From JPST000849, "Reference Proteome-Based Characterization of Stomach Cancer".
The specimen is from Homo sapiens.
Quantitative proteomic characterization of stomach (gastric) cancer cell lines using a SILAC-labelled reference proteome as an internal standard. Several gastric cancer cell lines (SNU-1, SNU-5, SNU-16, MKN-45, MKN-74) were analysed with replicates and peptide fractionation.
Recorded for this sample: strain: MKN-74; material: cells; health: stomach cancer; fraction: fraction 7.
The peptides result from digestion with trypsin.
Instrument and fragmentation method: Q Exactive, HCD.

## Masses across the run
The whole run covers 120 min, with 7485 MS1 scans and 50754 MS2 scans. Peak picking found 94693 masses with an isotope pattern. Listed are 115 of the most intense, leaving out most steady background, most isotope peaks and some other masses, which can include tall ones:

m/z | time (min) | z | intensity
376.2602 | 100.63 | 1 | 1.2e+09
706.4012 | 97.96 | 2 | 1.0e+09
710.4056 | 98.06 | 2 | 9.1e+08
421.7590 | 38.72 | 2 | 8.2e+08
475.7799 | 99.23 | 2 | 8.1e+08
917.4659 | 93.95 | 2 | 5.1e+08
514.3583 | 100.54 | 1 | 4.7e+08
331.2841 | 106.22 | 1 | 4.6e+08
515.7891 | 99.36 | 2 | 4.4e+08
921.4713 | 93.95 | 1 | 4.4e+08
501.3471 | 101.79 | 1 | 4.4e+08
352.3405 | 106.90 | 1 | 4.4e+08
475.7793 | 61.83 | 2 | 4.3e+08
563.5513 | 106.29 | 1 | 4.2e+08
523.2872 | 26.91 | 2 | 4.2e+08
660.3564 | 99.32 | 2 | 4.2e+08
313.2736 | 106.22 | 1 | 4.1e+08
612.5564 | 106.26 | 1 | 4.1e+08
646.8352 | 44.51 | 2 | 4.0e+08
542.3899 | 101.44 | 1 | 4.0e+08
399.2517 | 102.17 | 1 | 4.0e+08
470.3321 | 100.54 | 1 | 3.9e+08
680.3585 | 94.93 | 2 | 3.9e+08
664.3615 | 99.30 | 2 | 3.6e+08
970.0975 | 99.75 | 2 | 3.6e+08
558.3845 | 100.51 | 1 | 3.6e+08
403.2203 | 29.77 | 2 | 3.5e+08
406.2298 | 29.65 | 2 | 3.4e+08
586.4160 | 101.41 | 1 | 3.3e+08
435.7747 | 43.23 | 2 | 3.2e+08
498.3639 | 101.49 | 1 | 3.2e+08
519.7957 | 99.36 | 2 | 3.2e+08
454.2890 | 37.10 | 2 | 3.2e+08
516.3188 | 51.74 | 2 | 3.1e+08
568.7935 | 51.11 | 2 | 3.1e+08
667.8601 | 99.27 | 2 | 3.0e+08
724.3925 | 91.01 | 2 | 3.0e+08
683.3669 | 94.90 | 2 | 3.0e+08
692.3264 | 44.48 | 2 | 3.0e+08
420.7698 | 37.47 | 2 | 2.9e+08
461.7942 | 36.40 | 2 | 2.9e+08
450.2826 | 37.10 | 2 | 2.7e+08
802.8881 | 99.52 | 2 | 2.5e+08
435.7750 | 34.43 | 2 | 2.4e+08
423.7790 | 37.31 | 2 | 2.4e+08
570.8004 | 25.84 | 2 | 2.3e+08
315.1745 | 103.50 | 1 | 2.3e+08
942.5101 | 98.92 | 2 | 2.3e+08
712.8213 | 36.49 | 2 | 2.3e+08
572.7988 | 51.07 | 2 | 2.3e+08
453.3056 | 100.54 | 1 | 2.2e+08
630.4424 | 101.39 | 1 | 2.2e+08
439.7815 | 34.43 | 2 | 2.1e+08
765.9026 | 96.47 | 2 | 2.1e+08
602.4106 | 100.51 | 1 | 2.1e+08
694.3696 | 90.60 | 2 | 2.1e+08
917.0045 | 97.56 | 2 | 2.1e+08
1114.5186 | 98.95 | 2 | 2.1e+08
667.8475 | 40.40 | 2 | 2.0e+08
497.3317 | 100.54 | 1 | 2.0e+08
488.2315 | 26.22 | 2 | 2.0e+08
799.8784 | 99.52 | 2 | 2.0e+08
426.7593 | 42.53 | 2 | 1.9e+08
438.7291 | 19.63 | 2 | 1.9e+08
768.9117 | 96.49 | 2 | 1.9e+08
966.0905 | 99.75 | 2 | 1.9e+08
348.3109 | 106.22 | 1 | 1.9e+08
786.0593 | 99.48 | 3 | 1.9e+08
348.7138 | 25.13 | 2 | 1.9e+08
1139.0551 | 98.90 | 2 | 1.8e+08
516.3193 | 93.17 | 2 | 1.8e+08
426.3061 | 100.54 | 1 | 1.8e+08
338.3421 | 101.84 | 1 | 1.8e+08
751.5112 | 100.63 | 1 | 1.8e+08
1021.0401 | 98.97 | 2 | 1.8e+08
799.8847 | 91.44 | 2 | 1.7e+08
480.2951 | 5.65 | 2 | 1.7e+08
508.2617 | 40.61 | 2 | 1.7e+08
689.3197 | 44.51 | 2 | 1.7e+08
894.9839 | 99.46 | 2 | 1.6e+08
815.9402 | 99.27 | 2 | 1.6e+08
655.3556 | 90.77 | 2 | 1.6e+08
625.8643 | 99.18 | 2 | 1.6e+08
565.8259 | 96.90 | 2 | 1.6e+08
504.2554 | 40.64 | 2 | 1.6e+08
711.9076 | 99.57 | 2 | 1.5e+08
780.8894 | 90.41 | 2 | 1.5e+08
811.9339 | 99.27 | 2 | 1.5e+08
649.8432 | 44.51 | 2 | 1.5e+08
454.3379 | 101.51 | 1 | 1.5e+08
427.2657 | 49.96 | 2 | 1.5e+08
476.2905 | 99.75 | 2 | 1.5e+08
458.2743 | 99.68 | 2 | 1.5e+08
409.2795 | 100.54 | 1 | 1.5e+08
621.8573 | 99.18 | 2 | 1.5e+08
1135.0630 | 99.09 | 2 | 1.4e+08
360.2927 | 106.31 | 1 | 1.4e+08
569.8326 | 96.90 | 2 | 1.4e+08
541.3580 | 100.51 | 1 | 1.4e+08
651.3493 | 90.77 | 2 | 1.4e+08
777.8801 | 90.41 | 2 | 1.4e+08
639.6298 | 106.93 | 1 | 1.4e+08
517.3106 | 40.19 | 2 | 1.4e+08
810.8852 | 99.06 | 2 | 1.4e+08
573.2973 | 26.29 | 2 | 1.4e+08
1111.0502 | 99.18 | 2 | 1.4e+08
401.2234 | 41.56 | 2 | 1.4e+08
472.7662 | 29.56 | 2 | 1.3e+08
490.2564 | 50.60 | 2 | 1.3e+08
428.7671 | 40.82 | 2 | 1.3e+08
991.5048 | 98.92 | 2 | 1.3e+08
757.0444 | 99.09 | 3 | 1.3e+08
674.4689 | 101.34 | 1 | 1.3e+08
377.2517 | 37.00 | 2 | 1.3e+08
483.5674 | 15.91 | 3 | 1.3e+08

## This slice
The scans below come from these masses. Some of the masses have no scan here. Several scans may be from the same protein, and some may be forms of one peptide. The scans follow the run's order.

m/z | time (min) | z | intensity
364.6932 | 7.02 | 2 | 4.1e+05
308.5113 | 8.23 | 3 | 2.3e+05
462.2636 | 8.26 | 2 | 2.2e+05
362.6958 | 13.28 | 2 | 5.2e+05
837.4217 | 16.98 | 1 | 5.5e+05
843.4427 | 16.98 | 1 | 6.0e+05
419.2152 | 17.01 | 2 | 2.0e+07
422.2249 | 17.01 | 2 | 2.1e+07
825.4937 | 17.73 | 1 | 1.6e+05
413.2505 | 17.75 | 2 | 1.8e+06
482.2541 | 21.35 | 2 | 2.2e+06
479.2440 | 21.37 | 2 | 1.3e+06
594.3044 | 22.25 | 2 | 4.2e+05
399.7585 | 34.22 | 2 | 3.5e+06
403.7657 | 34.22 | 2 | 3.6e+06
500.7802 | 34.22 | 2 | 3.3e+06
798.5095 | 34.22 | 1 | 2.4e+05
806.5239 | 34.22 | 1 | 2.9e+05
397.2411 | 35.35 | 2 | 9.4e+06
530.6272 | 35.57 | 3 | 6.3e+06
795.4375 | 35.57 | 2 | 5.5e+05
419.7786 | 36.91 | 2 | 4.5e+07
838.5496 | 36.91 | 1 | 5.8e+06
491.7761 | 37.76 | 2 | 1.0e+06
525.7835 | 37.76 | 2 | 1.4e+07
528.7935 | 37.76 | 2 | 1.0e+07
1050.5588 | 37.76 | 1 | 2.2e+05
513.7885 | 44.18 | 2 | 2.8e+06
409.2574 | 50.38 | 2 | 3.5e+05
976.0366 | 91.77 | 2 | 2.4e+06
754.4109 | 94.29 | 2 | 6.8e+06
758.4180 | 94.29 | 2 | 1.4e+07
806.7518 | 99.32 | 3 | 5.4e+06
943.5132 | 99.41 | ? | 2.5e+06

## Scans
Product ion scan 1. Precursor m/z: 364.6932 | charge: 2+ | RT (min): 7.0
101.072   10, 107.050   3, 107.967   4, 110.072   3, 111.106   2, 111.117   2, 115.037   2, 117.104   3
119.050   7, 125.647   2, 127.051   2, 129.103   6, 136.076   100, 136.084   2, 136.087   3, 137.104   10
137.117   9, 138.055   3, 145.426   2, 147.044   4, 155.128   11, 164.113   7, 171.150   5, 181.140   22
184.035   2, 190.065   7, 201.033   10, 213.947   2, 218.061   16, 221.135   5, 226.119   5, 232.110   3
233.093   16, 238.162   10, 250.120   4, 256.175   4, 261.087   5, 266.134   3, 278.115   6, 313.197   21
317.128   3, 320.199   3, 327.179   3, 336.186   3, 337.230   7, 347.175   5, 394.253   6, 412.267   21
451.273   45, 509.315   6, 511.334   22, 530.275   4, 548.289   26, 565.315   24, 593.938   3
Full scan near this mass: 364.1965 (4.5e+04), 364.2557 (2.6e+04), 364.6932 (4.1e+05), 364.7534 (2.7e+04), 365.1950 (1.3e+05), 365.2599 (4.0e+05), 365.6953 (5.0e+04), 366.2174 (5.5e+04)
Proposed sequence: YNGGVGR[+6.0201]
Conf.: firm, 99%
Protein: Large ribosomal subunit protein uL22 (RPL17, P18621)
Assignments: 136.08 [Y immonium]; 164.11 [y1-NH3]; 181.14 [y1]; 221.14 [y2-NH3]; 238.16 [y2]; 250.12 [a2]; 261.09 [b2-NH3]; 278.12 [b2]; 317.13 [b3-H2O]; 337.23 [y3]; 394.25 [y4]; 451.27 [y5]; 548.29 [y6-NH3]; 565.32 [y6]

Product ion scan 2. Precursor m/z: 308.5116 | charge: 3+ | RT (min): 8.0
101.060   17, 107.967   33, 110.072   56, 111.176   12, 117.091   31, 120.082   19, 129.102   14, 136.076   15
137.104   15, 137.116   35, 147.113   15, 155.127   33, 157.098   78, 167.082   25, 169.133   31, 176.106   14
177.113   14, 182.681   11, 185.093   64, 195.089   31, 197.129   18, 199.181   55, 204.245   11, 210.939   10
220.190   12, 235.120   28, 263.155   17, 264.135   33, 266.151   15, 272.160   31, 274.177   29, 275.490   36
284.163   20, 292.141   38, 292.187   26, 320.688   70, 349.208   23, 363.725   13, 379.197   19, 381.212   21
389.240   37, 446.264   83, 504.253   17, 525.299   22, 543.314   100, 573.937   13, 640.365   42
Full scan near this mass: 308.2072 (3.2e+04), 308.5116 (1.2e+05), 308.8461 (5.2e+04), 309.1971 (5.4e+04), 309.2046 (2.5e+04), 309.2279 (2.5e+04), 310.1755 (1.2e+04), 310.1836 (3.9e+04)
Proposed sequence: VPSPPPGHK[+8.0142]
Conf.: firm, 99%
Protein: DNA topoisomerase 1 (TOP1, P11387)
Assignments: 110.07 [H immonium]; 137.12 [y1-H2O]; 155.13 [y1]; 157.10 [PS-CO internal]; 167.08 [PS-H2O internal]; 169.13 [a2]; 185.09 [PS internal]; 195.09 [GH internal]; 197.13 [b2]; 266.15 [b3-H2O]; 272.16 [y5²⁺]; 274.18 [y2-H2O]; 275.49 [y8³⁺]; 284.16 [b3]; 292.14 [PGH internal]; 292.19 [y2]; 320.69 [y6²⁺]; 349.21 [y3]; 379.20 [PSPP internal]; 381.21 [b4]; 446.26 [y4]; 543.31 [y5]; 640.37 [y6]

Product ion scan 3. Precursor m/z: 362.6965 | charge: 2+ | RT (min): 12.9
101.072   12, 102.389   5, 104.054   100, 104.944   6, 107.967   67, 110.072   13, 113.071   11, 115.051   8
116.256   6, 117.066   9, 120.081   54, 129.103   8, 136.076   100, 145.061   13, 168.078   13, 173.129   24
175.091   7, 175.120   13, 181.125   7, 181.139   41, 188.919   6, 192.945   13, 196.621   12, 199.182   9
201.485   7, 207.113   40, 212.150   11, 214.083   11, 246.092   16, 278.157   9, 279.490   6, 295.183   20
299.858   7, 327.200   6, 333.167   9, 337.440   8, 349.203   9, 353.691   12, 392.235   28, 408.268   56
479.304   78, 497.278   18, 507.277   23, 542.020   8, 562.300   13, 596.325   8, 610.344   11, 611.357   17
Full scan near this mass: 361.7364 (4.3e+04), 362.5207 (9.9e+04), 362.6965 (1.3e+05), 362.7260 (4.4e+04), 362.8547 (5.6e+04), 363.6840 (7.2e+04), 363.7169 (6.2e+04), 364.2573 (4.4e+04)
Proposed sequence: GGMAINR[+6.0201]
Conf.: firm, 99%
Protein: Bifunctional coenzyme A synthase (COASY, Q13057)
Assignments: 104.05 [M immonium]; 115.05 [b2]; 181.14 [y1]; 246.09 [b3]; 278.16 [y2-NH3]; 295.18 [y2]; 353.69 [precursor-H2O²⁺]; 408.27 [y3]; 479.30 [y4]; 610.34 [y5]

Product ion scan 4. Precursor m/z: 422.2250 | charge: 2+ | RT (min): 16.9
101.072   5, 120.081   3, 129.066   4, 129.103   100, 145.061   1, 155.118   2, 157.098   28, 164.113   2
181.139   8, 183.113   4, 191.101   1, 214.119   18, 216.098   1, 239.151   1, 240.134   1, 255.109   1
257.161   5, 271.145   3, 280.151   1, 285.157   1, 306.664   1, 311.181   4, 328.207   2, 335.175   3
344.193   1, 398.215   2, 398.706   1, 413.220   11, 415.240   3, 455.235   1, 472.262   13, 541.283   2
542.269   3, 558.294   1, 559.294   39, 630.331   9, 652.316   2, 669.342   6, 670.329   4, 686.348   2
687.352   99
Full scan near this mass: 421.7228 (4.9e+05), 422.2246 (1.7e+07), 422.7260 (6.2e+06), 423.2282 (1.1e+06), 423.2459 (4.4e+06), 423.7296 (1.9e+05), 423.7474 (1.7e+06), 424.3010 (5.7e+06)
Proposed sequence: GVGASGSFR[+6.0201]
Conf.: firm, 99%
Protein: Histone H1.0 (H1-0, P07305)
Assignments: 101.07 [GA-CO internal]; 120.08 [F immonium]; 129.07 [GA internal]; 129.10 [a2]; 145.06 [SG internal]; 157.10 [b2]; 164.11 [y1-NH3]; 181.14 [y1]; 214.12 [b3]; 216.10 [GAS internal]; 257.16 [a4]; 271.15 [y5-H2O²⁺]; 280.15 [y5²⁺]; 285.16 [b4]; 306.66 [y6-H2O²⁺]; 311.18 [y2-NH3]; 328.21 [y2]; 335.18 [y7-H2O²⁺]; 398.22 [y3-NH3]; 413.22 [precursor-H2O²⁺]; 415.24 [y3]; 455.24 [y4-NH3]; 472.26 [y4]; 541.28 [y5-H2O]; 542.27 [y5-NH3]; 559.29 [y5]; 630.33 [y6]; 669.34 [y7-H2O]; 670.33 [y7-NH3]; 687.35 [y7]

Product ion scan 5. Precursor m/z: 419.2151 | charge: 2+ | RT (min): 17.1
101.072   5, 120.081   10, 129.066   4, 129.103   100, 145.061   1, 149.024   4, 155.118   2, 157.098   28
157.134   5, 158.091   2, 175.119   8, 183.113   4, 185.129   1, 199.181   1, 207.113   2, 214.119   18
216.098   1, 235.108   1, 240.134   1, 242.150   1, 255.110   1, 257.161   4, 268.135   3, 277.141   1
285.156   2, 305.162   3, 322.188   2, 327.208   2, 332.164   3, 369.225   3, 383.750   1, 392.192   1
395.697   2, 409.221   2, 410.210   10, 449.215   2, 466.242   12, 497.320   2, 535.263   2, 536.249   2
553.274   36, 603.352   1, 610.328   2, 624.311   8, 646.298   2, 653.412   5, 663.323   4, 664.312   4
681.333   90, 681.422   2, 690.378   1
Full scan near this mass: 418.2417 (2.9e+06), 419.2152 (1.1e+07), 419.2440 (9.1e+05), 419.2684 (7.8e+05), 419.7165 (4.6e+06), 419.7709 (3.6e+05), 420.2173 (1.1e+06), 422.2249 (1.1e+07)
Against scan 4, the neutral mass is about 6.02 Da lighter. The peaks in common include that scan's b2, b3 and b4. Moved by the same mass: scan 4's y1 to 175.12, y2 to 322.19, y3 to 409.22, y4 to 466.24, y5 to 553.27.
Proposed sequence: GVGASGSFR
Conf.: firm, 99%
Protein: Histone H1.0 (H1-0, P07305)
Assignments: 101.07 [GA-CO internal]; 120.08 [F immonium]; 129.07 [GA internal]; 129.10 [a2]; 145.06 [SG internal]; 157.10 [b2]; 158.09 [y1-NH3]; 175.12 [y1]; 207.11 [SF-CO internal]; 214.12 [b3]; 216.10 [GAS internal]; 235.11 [SF internal]; 257.16 [a4]; 268.14 [y5-H2O²⁺]; 277.14 [y5²⁺]; 285.16 [b4]; 305.16 [y2-NH3]; 322.19 [y2]; 332.16 [y7-H2O²⁺]; 392.19 [y3-NH3]; 409.22 [y3]; 410.21 [precursor-H2O²⁺]; 449.22 [y4-NH3]; 466.24 [y4]; 535.26 [y5-H2O]; 536.25 [y5-NH3]; 553.27 [y5]; 624.31 [y6]; 664.31 [y7-NH3]; 681.33 [y7]
Further peaks fit a co-eluting peptide: AIGVKPPR (2+, m/z 419.27): 185.13 [b2]; 242.15 [b3]; 369.23 [y3]; 497.32 [y4]; 653.41 [y6]

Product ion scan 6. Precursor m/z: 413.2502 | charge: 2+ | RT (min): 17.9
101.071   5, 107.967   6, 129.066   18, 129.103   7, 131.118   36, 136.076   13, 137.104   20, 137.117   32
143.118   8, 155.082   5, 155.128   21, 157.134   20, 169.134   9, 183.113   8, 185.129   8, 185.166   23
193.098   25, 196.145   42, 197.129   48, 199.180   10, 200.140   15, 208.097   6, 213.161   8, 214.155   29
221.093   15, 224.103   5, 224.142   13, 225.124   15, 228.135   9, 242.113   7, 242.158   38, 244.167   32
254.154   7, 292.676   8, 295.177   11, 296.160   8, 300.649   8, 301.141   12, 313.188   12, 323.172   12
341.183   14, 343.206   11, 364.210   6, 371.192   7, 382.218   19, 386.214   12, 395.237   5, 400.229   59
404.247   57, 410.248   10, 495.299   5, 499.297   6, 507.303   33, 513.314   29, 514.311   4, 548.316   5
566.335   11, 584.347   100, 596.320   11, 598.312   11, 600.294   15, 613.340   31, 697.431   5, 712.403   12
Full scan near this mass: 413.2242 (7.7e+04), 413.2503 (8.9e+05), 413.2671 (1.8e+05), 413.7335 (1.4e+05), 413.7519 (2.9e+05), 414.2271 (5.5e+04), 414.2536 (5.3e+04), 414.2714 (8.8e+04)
Proposed sequence: QIALGTSK[+8.0142]
Conf.: firm, 99%
Protein: DNA topoisomerase 1 (TOP1, P11387)
Assignments: 101.07 [a1]; 137.12 [y1-H2O]; 155.13 [y1]; 157.13 [IA-CO internal]; 185.13 [IA internal]; 214.16 [a2]; 224.14 [b2-H2O]; 225.12 [b2-NH3]; 242.16 [y2]; 292.68 [y6²⁺]; 295.18 [b3-H2O]; 296.16 [b3-NH3]; 313.19 [b3]; 343.21 [y3]; 382.22 [y4-H2O]; 400.23 [y4]; 404.25 [precursor-H2O²⁺]; 495.30 [y5-H2O]; 513.31 [y5]; 566.34 [b6-H2O]; 584.35 [b6]; 697.43 [y7]

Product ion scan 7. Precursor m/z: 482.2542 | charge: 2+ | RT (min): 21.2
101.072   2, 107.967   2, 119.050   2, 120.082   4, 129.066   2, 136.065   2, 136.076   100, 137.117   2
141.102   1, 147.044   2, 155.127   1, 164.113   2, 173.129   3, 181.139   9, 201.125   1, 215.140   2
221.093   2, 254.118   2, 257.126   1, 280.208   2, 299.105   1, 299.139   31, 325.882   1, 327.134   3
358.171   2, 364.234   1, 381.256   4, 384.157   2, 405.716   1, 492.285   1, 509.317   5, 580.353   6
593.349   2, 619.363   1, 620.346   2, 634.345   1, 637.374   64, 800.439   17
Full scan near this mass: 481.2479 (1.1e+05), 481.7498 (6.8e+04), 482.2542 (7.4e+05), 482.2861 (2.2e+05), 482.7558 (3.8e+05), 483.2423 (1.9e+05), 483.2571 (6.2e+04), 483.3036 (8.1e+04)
Proposed sequence: YYGAQTVR[+6.0201]
Conf.: firm, 99%
Protein: Fumarate hydratase, mitochondrial (FH, P07954)
Assignments: 101.07 [Q immonium]; 129.07 [GA internal]; 136.08 [Y immonium]; 164.11 [y1-NH3]; 173.13 [TV-CO internal]; 181.14 [y1]; 201.13 [TV internal]; 221.09 [YG internal]; 257.13 [GAQ internal]; 280.21 [y2]; 299.14 [a2]; 327.13 [b2]; 358.17 [GAQT internal]; 364.23 [y3-NH3]; 381.26 [y3]; 384.16 [b3]; 492.29 [y4-NH3]; 509.32 [y4]; 580.35 [y5]; 619.36 [y6-H2O]; 620.35 [y6-NH3]; 637.37 [y6]; 800.44 [y7]

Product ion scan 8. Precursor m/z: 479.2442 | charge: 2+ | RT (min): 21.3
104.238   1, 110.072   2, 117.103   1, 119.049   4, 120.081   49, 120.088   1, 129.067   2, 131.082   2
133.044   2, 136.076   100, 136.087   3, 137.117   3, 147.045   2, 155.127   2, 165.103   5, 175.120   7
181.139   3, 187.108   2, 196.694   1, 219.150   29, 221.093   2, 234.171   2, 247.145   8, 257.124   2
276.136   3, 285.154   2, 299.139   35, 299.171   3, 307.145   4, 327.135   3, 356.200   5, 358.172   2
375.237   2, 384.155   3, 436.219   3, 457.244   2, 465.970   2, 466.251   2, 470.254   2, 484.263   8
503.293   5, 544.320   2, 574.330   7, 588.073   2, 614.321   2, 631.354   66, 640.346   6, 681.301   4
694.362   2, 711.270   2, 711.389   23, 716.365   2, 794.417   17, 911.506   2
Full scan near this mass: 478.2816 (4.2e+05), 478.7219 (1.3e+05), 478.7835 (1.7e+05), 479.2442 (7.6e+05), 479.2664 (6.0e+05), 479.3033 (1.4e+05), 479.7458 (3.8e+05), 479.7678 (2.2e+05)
Compared with scan 7, the neutral mass is about 6.02 Da lighter. The peaks in common include scan 7's b2 and b3. Moved by the same mass: scan 7's y1 to 175.12, y3 to 375.24, y4 to 503.29, y5 to 574.33, y6 to 631.35.
Proposed sequence: YYGAQTVR
Conf.: firm, 99%
Protein: Fumarate hydratase, mitochondrial (FH, P07954)
Assignments: 129.07 [GA internal]; 136.08 [Y immonium]; 175.12 [y1]; 221.09 [YG internal]; 257.12 [GAQ internal]; 299.14 [a2]; 327.14 [b2]; 358.17 [GAQT internal]; 375.24 [y3]; 384.16 [b3]; 503.29 [y4]; 574.33 [y5]; 614.32 [y6-NH3]; 631.35 [y6]; 794.42 [y7]

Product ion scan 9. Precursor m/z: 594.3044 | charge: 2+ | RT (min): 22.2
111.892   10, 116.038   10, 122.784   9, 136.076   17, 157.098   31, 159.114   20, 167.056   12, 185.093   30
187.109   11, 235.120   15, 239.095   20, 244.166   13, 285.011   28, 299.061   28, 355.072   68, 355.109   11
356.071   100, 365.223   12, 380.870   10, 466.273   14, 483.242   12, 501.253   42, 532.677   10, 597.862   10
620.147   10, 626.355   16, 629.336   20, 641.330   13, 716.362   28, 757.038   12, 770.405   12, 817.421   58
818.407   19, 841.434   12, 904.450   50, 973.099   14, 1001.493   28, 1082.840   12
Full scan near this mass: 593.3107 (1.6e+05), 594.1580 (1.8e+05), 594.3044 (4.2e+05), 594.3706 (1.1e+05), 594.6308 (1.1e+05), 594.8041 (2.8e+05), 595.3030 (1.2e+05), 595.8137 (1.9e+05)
Proposed sequence: VSPSTSYTPSR[+6.0201]
Conf.: firm, 99%
Protein: Mini-chromosome maintenance complex-binding protein (MCMBP, Q9BTE3)
Assignments: 136.08 [Y immonium]; 159.11 [a2]; 187.11 [b2]; 365.22 [y3]; 466.27 [y4]; 501.25 [y9²⁺]; 629.34 [y5]; 716.36 [y6]; 817.42 [y7]; 904.45 [y8]; 1001.49 [y9]

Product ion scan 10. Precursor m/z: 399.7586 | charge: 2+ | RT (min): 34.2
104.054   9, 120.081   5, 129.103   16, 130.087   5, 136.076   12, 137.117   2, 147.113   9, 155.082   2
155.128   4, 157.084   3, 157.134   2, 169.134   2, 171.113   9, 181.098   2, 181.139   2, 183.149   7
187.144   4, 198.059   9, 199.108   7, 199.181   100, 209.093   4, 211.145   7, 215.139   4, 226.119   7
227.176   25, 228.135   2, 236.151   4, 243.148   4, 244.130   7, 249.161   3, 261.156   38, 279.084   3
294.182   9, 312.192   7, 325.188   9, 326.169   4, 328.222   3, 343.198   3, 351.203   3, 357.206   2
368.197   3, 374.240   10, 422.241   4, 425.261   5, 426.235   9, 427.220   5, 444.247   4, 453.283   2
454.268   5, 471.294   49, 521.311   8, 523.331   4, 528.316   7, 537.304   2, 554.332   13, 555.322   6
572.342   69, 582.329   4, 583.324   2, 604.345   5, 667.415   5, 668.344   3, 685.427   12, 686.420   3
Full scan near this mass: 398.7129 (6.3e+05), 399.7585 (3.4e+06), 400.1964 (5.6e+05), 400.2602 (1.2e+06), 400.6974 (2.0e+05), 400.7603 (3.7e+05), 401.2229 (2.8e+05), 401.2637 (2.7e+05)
Proposed sequence: IITPLNK
Conf.: firm, 99%
Protein: Nuclear pore complex protein Nup155 (NUP155, O75694)
Assignments: 129.10 [y1-H2O]; 130.09 [y1-NH3]; 147.11 [y1]; 171.11 [TP-CO internal]; 181.10 [TP-H2O internal]; 183.15 [PL-CO internal]; 187.14 [IT-CO internal]; 199.11 [TP internal]; 199.18 [a2]; 211.15 [PL internal]; 215.14 [IT internal]; 227.18 [b2]; 228.14 [LN internal]; 236.15 [y4²⁺]; 243.15 [y2-H2O]; 244.13 [y2-NH3]; 261.16 [y2]; 294.18 [ITP-H2O internal]; 312.19 [ITP internal]; 325.19 [PLN internal]; 328.22 [b3]; 374.24 [y3]; 426.24 [TPLN internal]; 453.28 [y4-H2O]; 454.27 [y4-NH3]; 471.29 [y4]; 554.33 [y5-H2O]; 572.34 [y5]; 667.42 [y6-H2O]; 685.43 [y6]

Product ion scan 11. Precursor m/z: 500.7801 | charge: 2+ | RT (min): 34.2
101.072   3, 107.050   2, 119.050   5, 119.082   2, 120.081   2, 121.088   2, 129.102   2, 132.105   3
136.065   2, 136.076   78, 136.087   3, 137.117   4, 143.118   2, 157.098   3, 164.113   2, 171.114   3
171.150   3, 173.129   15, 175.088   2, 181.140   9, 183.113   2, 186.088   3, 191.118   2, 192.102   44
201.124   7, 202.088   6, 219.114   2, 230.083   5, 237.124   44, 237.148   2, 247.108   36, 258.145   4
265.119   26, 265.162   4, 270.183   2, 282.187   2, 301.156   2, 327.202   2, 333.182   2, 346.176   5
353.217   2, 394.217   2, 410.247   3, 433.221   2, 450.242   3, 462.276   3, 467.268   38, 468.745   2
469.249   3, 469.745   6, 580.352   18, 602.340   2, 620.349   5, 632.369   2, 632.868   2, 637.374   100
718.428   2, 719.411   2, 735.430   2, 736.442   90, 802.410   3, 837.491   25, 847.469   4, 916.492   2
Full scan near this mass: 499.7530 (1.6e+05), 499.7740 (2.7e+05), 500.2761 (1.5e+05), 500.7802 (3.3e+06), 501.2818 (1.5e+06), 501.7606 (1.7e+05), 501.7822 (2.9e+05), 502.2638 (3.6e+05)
Proposed sequence: YTVGLGQTR[+6.0201]
Conf.: firm, 99%
Protein: Hydroxymethylglutaryl-CoA synthase, mitochondrial (HMGCS2, P54868)
Assignments: 101.07 [Q immonium]; 129.10 [VG-CO internal]; 136.08 [Y immonium]; 143.12 [GL-CO internal]; 157.10 [VG internal]; 164.11 [y1-NH3]; 171.11 [GL internal]; 173.13 [TV-CO internal]; 181.14 [y1]; 183.11 [TV-H2O internal]; 186.09 [GQ internal]; 201.12 [TV internal]; 237.12 [a2]; 247.11 [b2-H2O]; 258.15 [TVG internal]; 265.12 [b2]; 265.16 [y2-NH3]; 270.18 [VGL internal]; 282.19 [y2]; 327.20 [VGLG internal]; 346.18 [b3-H2O]; 410.25 [y3]; 450.24 [y4-NH3]; 467.27 [y4]; 580.35 [y5]; 620.35 [y6-NH3]; 637.37 [y6]; 718.43 [y7-H2O]; 719.41 [y7-NH3]; 736.44 [y7]; 802.41 [b8-H2O]; 837.49 [y8]

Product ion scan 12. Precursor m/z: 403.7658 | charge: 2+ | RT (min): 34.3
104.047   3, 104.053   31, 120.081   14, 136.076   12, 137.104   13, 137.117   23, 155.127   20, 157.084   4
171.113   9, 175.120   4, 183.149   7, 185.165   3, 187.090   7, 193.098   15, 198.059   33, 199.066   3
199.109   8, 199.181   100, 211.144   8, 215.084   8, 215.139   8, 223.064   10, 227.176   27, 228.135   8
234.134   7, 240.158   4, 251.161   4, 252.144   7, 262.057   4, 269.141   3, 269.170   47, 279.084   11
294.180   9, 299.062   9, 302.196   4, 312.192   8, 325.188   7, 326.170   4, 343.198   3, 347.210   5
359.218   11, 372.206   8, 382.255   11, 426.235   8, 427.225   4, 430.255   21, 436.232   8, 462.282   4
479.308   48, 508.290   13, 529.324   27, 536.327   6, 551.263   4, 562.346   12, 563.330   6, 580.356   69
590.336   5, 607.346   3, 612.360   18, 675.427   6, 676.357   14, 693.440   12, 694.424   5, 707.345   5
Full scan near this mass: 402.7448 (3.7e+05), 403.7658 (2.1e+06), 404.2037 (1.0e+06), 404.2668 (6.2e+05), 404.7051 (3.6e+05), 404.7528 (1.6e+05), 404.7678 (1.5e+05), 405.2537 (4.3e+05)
Relative to scan 10, this peptide measures about 8.01 Da heavier. Recurring here: that scan's b2. Shifted by that mass, divided by the ion's charge: that scan's y1 to 155.13, y2 to 269.17, y3 to 382.26, y4 to 479.31, y4²⁺ to 240.16.
Proposed sequence: IITPLNK[+8.0142]
Conf.: firm, 99%
Protein: Nuclear pore complex protein Nup155 (NUP155, O75694)
Assignments: 137.12 [y1-H2O]; 155.13 [y1]; 171.11 [TP-CO internal]; 183.15 [PL-CO internal]; 199.11 [TP internal]; 199.18 [a2]; 211.14 [PL internal]; 215.14 [IT internal]; 227.18 [b2]; 228.14 [LN internal]; 240.16 [y4²⁺]; 251.16 [y2-H2O]; 252.14 [y2-NH3]; 269.17 [y2]; 294.18 [ITP-H2O internal]; 312.19 [ITP internal]; 325.19 [PLN internal]; 382.26 [y3]; 426.24 [TPLN internal]; 462.28 [y4-NH3]; 479.31 [y4]; 562.35 [y5-H2O]; 563.33 [y5-NH3]; 580.36 [y5]; 675.43 [y6-H2O]; 693.44 [y6]

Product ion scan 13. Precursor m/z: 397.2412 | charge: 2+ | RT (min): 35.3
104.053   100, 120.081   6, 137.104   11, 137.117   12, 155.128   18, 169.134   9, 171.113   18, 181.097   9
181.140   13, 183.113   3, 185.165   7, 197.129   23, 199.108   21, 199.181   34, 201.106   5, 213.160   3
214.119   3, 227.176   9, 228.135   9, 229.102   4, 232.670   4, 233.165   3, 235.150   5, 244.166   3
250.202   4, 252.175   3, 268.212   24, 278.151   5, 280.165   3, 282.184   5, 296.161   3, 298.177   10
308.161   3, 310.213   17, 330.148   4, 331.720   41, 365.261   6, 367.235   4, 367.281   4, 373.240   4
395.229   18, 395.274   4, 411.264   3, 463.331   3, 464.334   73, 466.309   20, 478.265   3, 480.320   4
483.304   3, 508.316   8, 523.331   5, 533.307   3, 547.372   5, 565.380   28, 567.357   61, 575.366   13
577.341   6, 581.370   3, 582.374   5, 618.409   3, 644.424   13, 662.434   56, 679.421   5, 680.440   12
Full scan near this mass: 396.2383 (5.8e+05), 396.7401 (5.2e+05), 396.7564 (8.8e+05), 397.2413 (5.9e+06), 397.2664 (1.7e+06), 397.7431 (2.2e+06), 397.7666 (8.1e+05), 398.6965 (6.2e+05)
Proposed sequence: MPTPVIK[+8.0142]
Conf.: firm, 99%
Protein: Fumarate hydratase, mitochondrial (FH, P07954)
Assignments: 104.05 [M immonium]; 137.12 [y1-H2O]; 155.13 [y1]; 169.13 [PV-CO internal]; 171.11 [PT-CO internal]; 181.10 [PT-H2O internal]; 185.17 [VI-CO internal]; 197.13 [PV internal]; 199.11 [PT internal]; 201.11 [a2]; 213.16 [VI internal]; 229.10 [b2]; 232.67 [y4²⁺]; 250.20 [y2-H2O]; 268.21 [y2]; 278.15 [PTP-H2O internal]; 280.17 [TPV-H2O internal]; 296.16 [PTP internal]; 298.18 [TPV internal]; 310.21 [PVI internal]; 330.15 [b3]; 331.72 [y6²⁺]; 367.28 [y3]; 395.23 [PTPV internal]; 411.26 [TPVI internal]; 464.33 [y4]; 508.32 [PTPVI internal]; 547.37 [y5-H2O]; 565.38 [y5]; 644.42 [y6-H2O]; 662.43 [y6]

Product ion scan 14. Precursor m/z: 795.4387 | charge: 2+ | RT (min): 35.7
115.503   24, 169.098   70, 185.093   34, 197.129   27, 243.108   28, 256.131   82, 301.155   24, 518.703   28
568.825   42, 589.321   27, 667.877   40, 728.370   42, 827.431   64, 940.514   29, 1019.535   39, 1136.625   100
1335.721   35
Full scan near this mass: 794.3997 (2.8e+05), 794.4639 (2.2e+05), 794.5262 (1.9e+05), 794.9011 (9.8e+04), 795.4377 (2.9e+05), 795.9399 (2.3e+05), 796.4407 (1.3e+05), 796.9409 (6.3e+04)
Proposed sequence: PASPTPVIVASHTANK
Conf.: good, 90%
Protein: Coatomer subunit beta' (COPB2, P35606)
Assignments: 169.10 [b2]; 185.09 [SP internal]; 197.13 [PV internal]; 256.13 [b3]; 568.83 [y11²⁺]; 667.88 [y13²⁺]; 728.37 [y7]; 827.43 [y8]; 940.51 [y9]; 1136.63 [y11]

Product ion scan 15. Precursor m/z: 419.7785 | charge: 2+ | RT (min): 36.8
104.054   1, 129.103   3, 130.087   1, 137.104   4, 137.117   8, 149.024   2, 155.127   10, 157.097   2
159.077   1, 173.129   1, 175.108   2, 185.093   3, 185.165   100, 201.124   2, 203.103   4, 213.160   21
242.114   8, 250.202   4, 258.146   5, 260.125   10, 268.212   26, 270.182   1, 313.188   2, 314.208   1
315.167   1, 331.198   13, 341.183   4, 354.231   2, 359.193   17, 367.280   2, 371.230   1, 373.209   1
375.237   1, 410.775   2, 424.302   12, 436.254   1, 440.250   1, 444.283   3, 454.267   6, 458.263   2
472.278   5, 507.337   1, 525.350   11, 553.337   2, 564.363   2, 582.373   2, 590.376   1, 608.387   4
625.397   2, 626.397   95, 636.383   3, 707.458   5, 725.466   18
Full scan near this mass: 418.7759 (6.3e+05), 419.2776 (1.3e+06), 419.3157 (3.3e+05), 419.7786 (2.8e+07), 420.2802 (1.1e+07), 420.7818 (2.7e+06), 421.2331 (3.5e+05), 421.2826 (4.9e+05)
Proposed sequence: LVTTGVLK[+8.0142]
Conf.: firm, 99%
Protein: Histone H1.0 (H1-0, P07305)
Assignments: 129.10 [GV-CO internal]; 137.12 [y1-H2O]; 155.13 [y1]; 157.10 [GV internal]; 159.08 [TG internal]; 173.13 [VT-CO internal]; 175.11 [TT-CO internal]; 185.09 [TT-H2O internal]; 185.17 [a2]; 201.12 [VT internal]; 203.10 [TT internal]; 213.16 [b2]; 242.11 [TTG-H2O internal]; 250.20 [y2-H2O]; 258.15 [TGV internal]; 260.13 [TTG internal]; 268.21 [y2]; 270.18 [GVL internal]; 314.21 [b3]; 354.23 [y7-H2O²⁺]; 359.19 [VTTG internal]; 367.28 [y3]; 371.23 [TGVL internal]; 410.78 [precursor-H2O²⁺]; 424.30 [y4]; 444.28 [a5]; 454.27 [b5-H2O]; 472.28 [b5]; 507.34 [y5-H2O]; 525.35 [y5]; 553.34 [b6-H2O]; 608.39 [y6-H2O]; 626.40 [y6]; 707.46 [y7-H2O]; 725.47 [y7]

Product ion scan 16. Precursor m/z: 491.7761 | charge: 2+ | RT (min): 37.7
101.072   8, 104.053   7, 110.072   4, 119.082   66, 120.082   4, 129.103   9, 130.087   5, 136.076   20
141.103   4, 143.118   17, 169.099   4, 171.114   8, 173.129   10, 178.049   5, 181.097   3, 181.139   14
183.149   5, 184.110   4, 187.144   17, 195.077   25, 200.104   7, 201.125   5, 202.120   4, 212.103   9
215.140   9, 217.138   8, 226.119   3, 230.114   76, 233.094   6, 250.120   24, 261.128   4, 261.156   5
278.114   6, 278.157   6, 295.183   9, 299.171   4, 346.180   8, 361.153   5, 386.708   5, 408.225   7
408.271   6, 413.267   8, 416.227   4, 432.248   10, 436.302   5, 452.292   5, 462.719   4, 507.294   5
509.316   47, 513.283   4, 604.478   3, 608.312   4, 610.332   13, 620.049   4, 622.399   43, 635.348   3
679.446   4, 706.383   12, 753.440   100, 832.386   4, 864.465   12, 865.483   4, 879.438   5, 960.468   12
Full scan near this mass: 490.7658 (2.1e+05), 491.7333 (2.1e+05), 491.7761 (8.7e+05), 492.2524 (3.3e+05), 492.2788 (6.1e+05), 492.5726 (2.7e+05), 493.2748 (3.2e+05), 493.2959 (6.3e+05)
Proposed sequence: TQMITINR[+6.0201]
Conf.: firm, 99%
Protein: Cell division cycle and apoptosis regulator protein 1 (CCAR1, Q8IX12)
Assignments: 101.07 [Q immonium]; 104.05 [M immonium]; 181.14 [y1]; 187.14 [IT-CO internal]; 202.12 [a2]; 212.10 [b2-H2O]; 215.14 [IT internal]; 230.11 [b2]; 278.16 [y2-NH3]; 295.18 [y2]; 346.18 [MIT internal]; 361.15 [b3]; 408.27 [y3]; 432.25 [y7-H2O²⁺]; 509.32 [y4]; 622.40 [y5]; 753.44 [y6]; 864.47 [y7-NH3]

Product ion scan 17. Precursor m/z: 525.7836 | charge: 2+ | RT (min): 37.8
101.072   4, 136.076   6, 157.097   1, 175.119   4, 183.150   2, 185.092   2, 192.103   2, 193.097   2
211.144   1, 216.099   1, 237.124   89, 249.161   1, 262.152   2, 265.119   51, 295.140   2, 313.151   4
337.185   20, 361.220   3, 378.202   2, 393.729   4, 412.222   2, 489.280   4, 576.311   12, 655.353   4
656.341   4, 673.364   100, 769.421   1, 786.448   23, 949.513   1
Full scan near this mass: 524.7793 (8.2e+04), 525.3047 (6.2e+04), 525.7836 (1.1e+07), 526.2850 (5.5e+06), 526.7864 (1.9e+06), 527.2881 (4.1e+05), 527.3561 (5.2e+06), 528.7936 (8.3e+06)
Proposed sequence: TYLPSQVSR
Conf.: firm, 99%
Protein: Coatomer subunit beta' (COPB2, P35606)
Assignments: 101.07 [Q immonium]; 136.08 [Y immonium]; 157.10 [PS-CO internal]; 175.12 [y1]; 183.15 [LP-CO internal]; 185.09 [PS internal]; 211.14 [LP internal]; 216.10 [SQ internal]; 237.12 [a2]; 262.15 [y2]; 265.12 [b2]; 295.14 [PSQ-H2O internal]; 313.15 [PSQ internal]; 337.19 [y6²⁺]; 361.22 [y3]; 378.20 [b3]; 393.73 [y7²⁺]; 412.22 [PSQV internal]; 489.28 [y4]; 576.31 [y5]; 655.35 [y6-H2O]; 656.34 [y6-NH3]; 673.36 [y6]; 769.42 [y7-NH3]; 786.45 [y7]; 949.51 [y8]

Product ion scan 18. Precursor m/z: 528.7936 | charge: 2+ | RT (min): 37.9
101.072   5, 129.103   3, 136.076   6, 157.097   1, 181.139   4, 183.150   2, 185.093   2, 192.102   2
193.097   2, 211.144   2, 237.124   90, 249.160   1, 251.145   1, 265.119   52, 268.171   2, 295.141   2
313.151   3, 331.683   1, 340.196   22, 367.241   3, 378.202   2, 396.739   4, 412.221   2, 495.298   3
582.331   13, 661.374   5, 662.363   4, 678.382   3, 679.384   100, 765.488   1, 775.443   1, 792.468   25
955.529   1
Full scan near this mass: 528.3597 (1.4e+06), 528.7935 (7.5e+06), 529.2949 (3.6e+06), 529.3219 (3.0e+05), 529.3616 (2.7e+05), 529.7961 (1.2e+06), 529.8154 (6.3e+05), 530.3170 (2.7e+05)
Against scan 17, this peptide measures about 6.02 Da heavier. Shared peaks include that scan's b2 and b3. Moved by the same mass: scan 17's y1 to 181.14, y2 to 268.17, y3 to 367.24, y4 to 495.30, y5 to 582.33.
Proposed sequence: TYLPSQVSR[+6.0201]
Conf.: firm, 99%
Protein: Coatomer subunit beta' (COPB2, P35606)
Assignments: 101.07 [Q immonium]; 136.08 [Y immonium]; 157.10 [PS-CO internal]; 181.14 [y1]; 183.15 [LP-CO internal]; 185.09 [PS internal]; 211.14 [LP internal]; 237.12 [a2]; 251.15 [y2-NH3]; 265.12 [b2]; 268.17 [y2]; 295.14 [PSQ-H2O internal]; 313.15 [PSQ internal]; 331.68 [y6-NH3²⁺]; 340.20 [y6²⁺]; 367.24 [y3]; 378.20 [b3]; 396.74 [y7²⁺]; 412.22 [PSQV internal]; 495.30 [y4]; 582.33 [y5]; 661.37 [y6-H2O]; 662.36 [y6-NH3]; 679.38 [y6]; 775.44 [y7-NH3]; 792.47 [y7]; 955.53 [y8]

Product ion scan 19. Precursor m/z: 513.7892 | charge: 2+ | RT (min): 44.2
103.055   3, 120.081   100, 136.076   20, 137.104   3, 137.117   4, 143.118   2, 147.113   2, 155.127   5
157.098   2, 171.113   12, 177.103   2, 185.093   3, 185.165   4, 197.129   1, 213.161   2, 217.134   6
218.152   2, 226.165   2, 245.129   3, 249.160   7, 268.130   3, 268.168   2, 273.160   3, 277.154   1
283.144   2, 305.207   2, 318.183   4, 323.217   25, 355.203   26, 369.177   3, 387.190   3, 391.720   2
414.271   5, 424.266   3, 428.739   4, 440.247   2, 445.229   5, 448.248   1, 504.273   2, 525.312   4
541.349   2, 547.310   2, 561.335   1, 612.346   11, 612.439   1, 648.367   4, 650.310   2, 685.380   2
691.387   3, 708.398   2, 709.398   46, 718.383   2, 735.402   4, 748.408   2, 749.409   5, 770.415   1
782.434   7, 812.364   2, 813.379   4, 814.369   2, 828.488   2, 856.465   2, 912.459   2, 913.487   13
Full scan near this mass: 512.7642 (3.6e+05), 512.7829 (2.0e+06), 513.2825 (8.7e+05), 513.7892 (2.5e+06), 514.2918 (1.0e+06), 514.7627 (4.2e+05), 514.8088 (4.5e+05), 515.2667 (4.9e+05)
Proposed sequence: IGFPSTTPAK[+8.0142]
Conf.: firm, 99%
Protein: CAP-Gly domain-containing linker protein 1 (CLIP1, P30622)
Assignments: 120.08 [F immonium]; 137.12 [y1-H2O]; 143.12 [a2]; 155.13 [y1]; 157.10 [PS-CO internal]; 171.11 [b2]; 185.09 [PS internal]; 217.13 [FP-CO internal]; 226.17 [y2]; 245.13 [FP internal]; 305.21 [y3-H2O]; 318.18 [b3]; 323.22 [y3]; 355.20 [y7²⁺]; 387.19 [PSTT internal]; 424.27 [y4]; 428.74 [y8²⁺]; 525.31 [y5]; 612.35 [y6]; 691.39 [y7-H2O]; 709.40 [y7]; 856.47 [y8]; 913.49 [y9]

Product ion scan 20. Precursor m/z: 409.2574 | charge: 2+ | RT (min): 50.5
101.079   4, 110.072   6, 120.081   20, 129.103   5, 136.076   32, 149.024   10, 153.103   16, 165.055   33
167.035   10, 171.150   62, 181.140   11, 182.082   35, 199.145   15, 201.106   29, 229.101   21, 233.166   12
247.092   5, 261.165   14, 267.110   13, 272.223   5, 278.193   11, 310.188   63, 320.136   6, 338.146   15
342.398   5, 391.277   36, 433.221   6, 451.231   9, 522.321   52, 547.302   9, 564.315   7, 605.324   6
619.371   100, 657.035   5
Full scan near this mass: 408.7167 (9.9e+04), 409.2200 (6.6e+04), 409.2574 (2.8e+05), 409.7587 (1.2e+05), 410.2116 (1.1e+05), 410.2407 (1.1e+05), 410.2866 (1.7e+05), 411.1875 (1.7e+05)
Proposed sequence: VVPMLPR[+6.0201]
Conf.: firm, 99%
Protein: DIS3-like exonuclease 2 (DIS3L2, Q8IYB7)
Assignments: 171.15 [a2]; 181.14 [y1]; 199.15 [b2]; 201.11 [PM-CO internal]; 229.10 [PM internal]; 261.17 [y2-NH3]; 278.19 [y2]; 310.19 [y5²⁺]; 391.28 [y3]; 522.32 [y4]; 619.37 [y5]

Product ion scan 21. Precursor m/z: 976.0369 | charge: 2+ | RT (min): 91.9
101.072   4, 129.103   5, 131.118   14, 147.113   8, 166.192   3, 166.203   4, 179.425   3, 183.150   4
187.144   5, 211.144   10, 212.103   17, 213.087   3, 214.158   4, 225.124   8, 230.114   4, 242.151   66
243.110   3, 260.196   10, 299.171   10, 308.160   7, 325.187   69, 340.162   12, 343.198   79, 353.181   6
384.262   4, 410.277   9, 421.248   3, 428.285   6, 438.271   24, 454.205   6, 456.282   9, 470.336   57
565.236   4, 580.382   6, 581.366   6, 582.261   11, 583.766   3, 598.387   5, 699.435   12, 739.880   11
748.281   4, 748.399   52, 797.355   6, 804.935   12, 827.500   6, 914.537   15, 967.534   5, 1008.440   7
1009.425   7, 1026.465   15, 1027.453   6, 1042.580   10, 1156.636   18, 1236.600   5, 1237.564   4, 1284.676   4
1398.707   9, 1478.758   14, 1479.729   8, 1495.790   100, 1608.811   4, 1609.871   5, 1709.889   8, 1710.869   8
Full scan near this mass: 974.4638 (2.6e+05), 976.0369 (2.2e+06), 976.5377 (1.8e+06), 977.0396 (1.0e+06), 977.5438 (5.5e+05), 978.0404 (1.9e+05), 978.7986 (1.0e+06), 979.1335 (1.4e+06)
Proposed sequence: IQTLPNQNQSQTQPLLK
Conf.: firm, 99%
Protein: Cell division cycle and apoptosis regulator protein 1 (CCAR1, Q8IX12)
Assignments: 101.07 [Q immonium]; 129.10 [y1-H2O]; 147.11 [y1]; 183.15 [LP-CO internal]; 211.14 [LP internal]; 212.10 [PN internal]; 214.16 [a2]; 225.12 [b2-NH3]; 230.11 [QT internal]; 242.15 [b2]; 243.11 [NQ internal]; 260.20 [y2]; 325.19 [b3-H2O]; 340.16 [PNQ internal]; 343.20 [b3]; 428.29 [a4]; 438.27 [b4-H2O]; 454.21 [PNQN internal]; 456.28 [b4]; 470.34 [y4]; 581.37 [y5-NH3]; 582.26 [PNQNQ internal]; 598.39 [y5]; 699.44 [y6]; 739.88 [y13-NH3²⁺]; 748.40 [y13²⁺]; 804.94 [y14²⁺]; 827.50 [y7]; 914.54 [y8]; 967.53 [precursor-NH3²⁺]; 1042.58 [y9]; 1156.64 [y10]; 1284.68 [y11]; 1398.71 [y12]; 1478.76 [y13-NH3]; 1495.79 [y13]; 1709.89 [y15]

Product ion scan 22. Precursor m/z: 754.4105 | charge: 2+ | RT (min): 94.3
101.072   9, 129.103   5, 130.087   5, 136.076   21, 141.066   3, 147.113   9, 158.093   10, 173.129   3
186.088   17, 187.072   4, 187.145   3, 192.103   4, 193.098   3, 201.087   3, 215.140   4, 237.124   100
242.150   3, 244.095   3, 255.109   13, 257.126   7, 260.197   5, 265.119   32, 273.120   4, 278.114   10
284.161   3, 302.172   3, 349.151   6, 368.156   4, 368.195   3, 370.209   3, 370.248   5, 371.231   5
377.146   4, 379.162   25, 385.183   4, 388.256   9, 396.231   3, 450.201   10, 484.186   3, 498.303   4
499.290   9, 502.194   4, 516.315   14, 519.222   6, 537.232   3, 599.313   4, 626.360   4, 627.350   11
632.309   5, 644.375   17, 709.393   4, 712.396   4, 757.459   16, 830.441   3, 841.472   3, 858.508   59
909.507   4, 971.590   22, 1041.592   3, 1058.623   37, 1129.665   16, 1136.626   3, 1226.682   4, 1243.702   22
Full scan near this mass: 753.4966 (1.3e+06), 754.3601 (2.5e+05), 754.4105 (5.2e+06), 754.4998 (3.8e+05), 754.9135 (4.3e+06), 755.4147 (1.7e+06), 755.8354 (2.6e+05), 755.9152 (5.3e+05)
Proposed sequence: TYNASITLQQQLK
Conf.: firm, 99%
Protein: DNA topoisomerase 1 (TOP1, P11387)
Assignments: 101.07 [Q immonium]; 129.10 [y1-H2O]; 130.09 [y1-NH3]; 136.08 [Y immonium]; 147.11 [y1]; 158.09 [NA-CO internal]; 186.09 [NA internal]; 187.15 [IT-CO internal]; 215.14 [IT internal]; 237.12 [a2]; 242.15 [LQ internal]; 255.11 [NAS-H2O internal]; 257.13 [QQ internal]; 260.20 [y2]; 265.12 [b2]; 273.12 [NAS internal]; 278.11 [YN internal]; 284.16 [SIT-H2O internal]; 302.17 [SIT internal]; 349.15 [YNA internal]; 370.21 [LQQ internal]; 370.25 [y3-H2O]; 371.23 [y3-NH3]; 379.16 [b3]; 385.18 [QQQ internal]; 388.26 [y3]; 450.20 [b4]; 498.30 [y4-H2O]; 499.29 [y4-NH3]; 516.32 [y4]; 519.22 [b5-H2O]; 537.23 [b5]; 627.35 [y5-NH3]; 632.31 [b6-H2O]; 644.38 [y5]; 757.46 [y6]; 841.47 [y7-NH3]; 858.51 [y7]; 971.59 [y8]; 1041.59 [y9-NH3]; 1058.62 [y9]; 1129.67 [y10]; 1226.68 [y11-NH3]; 1243.70 [y11]

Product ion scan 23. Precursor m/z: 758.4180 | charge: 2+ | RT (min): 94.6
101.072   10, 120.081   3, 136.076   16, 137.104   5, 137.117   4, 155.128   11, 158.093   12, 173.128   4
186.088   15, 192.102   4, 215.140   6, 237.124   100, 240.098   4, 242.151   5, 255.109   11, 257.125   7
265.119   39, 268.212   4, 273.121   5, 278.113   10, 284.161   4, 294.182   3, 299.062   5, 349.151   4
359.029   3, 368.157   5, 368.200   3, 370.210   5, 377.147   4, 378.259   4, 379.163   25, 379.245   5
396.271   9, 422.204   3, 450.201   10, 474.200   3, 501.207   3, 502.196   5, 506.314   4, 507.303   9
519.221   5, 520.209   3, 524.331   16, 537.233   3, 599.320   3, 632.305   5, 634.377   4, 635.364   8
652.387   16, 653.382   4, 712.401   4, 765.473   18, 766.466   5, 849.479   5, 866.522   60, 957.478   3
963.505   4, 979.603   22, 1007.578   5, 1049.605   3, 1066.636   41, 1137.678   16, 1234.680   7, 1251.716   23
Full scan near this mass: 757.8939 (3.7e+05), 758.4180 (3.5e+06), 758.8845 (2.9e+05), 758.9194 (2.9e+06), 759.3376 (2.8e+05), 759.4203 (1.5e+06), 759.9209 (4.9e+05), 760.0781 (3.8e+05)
Against scan 22, this peptide measures about 8.02 Da heavier. Recurring here: that scan's b2, b3, b4 and b5. Moved by the same mass: scan 22's y1 to 155.13, y2 to 268.21, y3 to 396.27, y4 to 524.33, y5 to 652.39.
Proposed sequence: TYNASITLQQQLK[+8.0142]
Conf.: firm, 99%
Protein: DNA topoisomerase 1 (TOP1, P11387)
Assignments: 101.07 [Q immonium]; 136.08 [Y immonium]; 137.12 [y1-H2O]; 155.13 [y1]; 158.09 [NA-CO internal]; 186.09 [NA internal]; 215.14 [IT internal]; 237.12 [a2]; 242.15 [LQ internal]; 255.11 [NAS-H2O internal]; 257.13 [QQ internal]; 265.12 [b2]; 268.21 [y2]; 273.12 [NAS internal]; 278.11 [YN internal]; 349.15 [YNA internal]; 370.21 [LQQ internal]; 378.26 [y3-H2O]; 379.16 [b3]; 379.25 [y3-NH3]; 396.27 [y3]; 422.20 [a4]; 450.20 [b4]; 507.30 [y4-NH3]; 519.22 [b5-H2O]; 520.21 [b5-NH3]; 524.33 [y4]; 537.23 [b5]; 632.31 [b6-H2O]; 635.36 [y5-NH3]; 652.39 [y5]; 765.47 [y6]; 866.52 [y7]; 979.60 [y8]; 1049.61 [y9-NH3]; 1066.64 [y9]; 1137.68 [y10]; 1234.68 [y11-NH3]; 1251.72 [y11]

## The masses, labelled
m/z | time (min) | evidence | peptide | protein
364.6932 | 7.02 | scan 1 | YNGGVGR[+6.0201] | RPL17
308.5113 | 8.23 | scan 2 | VPSPPPGHK[+8.0142] | TOP1
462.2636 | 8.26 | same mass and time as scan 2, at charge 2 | VPSPPPGHK[+8.0142] | TOP1
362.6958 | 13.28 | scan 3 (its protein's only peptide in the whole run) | GGMAINR[+6.0201] | COASY (rests on one peptide)
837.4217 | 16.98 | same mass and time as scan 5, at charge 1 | GVGASGSFR | H1-0
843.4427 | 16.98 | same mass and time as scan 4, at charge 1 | GVGASGSFR[+6.0201] | H1-0
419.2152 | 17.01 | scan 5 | GVGASGSFR | H1-0
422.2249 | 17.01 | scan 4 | GVGASGSFR[+6.0201] | H1-0
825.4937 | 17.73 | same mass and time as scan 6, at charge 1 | QIALGTSK[+8.0142] | TOP1
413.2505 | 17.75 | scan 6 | QIALGTSK[+8.0142] | TOP1
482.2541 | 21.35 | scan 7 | YYGAQTVR[+6.0201] | FH
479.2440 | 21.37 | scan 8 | YYGAQTVR | FH
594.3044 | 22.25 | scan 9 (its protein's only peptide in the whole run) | VSPSTSYTPSR[+6.0201] | MCMBP (rests on one peptide)
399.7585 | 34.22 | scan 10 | IITPLNK | NUP155
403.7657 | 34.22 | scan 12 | IITPLNK[+8.0142] | NUP155
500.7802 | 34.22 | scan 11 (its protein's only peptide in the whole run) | YTVGLGQTR[+6.0201] | HMGCS2 (rests on one peptide)
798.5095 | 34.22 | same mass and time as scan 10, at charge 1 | IITPLNK | NUP155
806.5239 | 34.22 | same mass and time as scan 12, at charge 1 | IITPLNK[+8.0142] | NUP155
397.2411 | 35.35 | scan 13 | MPTPVIK[+8.0142] | FH
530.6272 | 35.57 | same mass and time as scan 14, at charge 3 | PASPTPVIVASHTANK | COPB2
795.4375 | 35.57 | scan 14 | PASPTPVIVASHTANK | COPB2
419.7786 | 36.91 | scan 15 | LVTTGVLK[+8.0142] | H1-0
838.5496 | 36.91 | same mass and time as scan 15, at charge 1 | LVTTGVLK[+8.0142] | H1-0
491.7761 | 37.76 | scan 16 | TQMITINR[+6.0201] | CCAR1
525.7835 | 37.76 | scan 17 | TYLPSQVSR | COPB2
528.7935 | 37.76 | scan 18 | TYLPSQVSR[+6.0201] | COPB2
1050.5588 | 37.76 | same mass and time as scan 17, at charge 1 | TYLPSQVSR | COPB2
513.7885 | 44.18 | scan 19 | IGFPSTTPAK[+8.0142] | CLIP1
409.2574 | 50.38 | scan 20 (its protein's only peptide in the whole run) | VVPMLPR[+6.0201] | DIS3L2 (rests on one peptide)
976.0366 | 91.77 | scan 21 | IQTLPNQNQSQTQPLLK | CCAR1
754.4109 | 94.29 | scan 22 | TYNASITLQQQLK | TOP1
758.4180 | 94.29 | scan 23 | TYNASITLQQQLK[+8.0142] | TOP1
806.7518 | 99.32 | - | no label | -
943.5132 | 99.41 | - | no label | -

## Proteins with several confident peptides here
- Scans 2, 6, 22 and 23: 3 peptides of DNA topoisomerase 1 (TOP1, P11387). These scans cover residues 392-400, 591-603 and 713-720 of its 765 residues.
- Scans 4, 5 and 15: 2 peptides of Histone H1.0 (H1-0, P07305). These scans cover residues 75-82 and 86-94 of its 194 residues.
- Scans 7, 8 and 13: 2 peptides of Fumarate hydratase, mitochondrial (FH, P07954). These scans cover residues 67-74 and 88-94 of its 510 residues.
- Scans 14, 17 and 18: 2 peptides of Coatomer subunit beta' (COPB2, P35606). These scans cover residues 760-768 and 857-872 of its 906 residues.
- Scans 16 and 21: 2 peptides of Cell division cycle and apoptosis regulator protein 1 (CCAR1, Q8IX12). These scans cover residues 205-221 and 916-923 of its 1150 residues.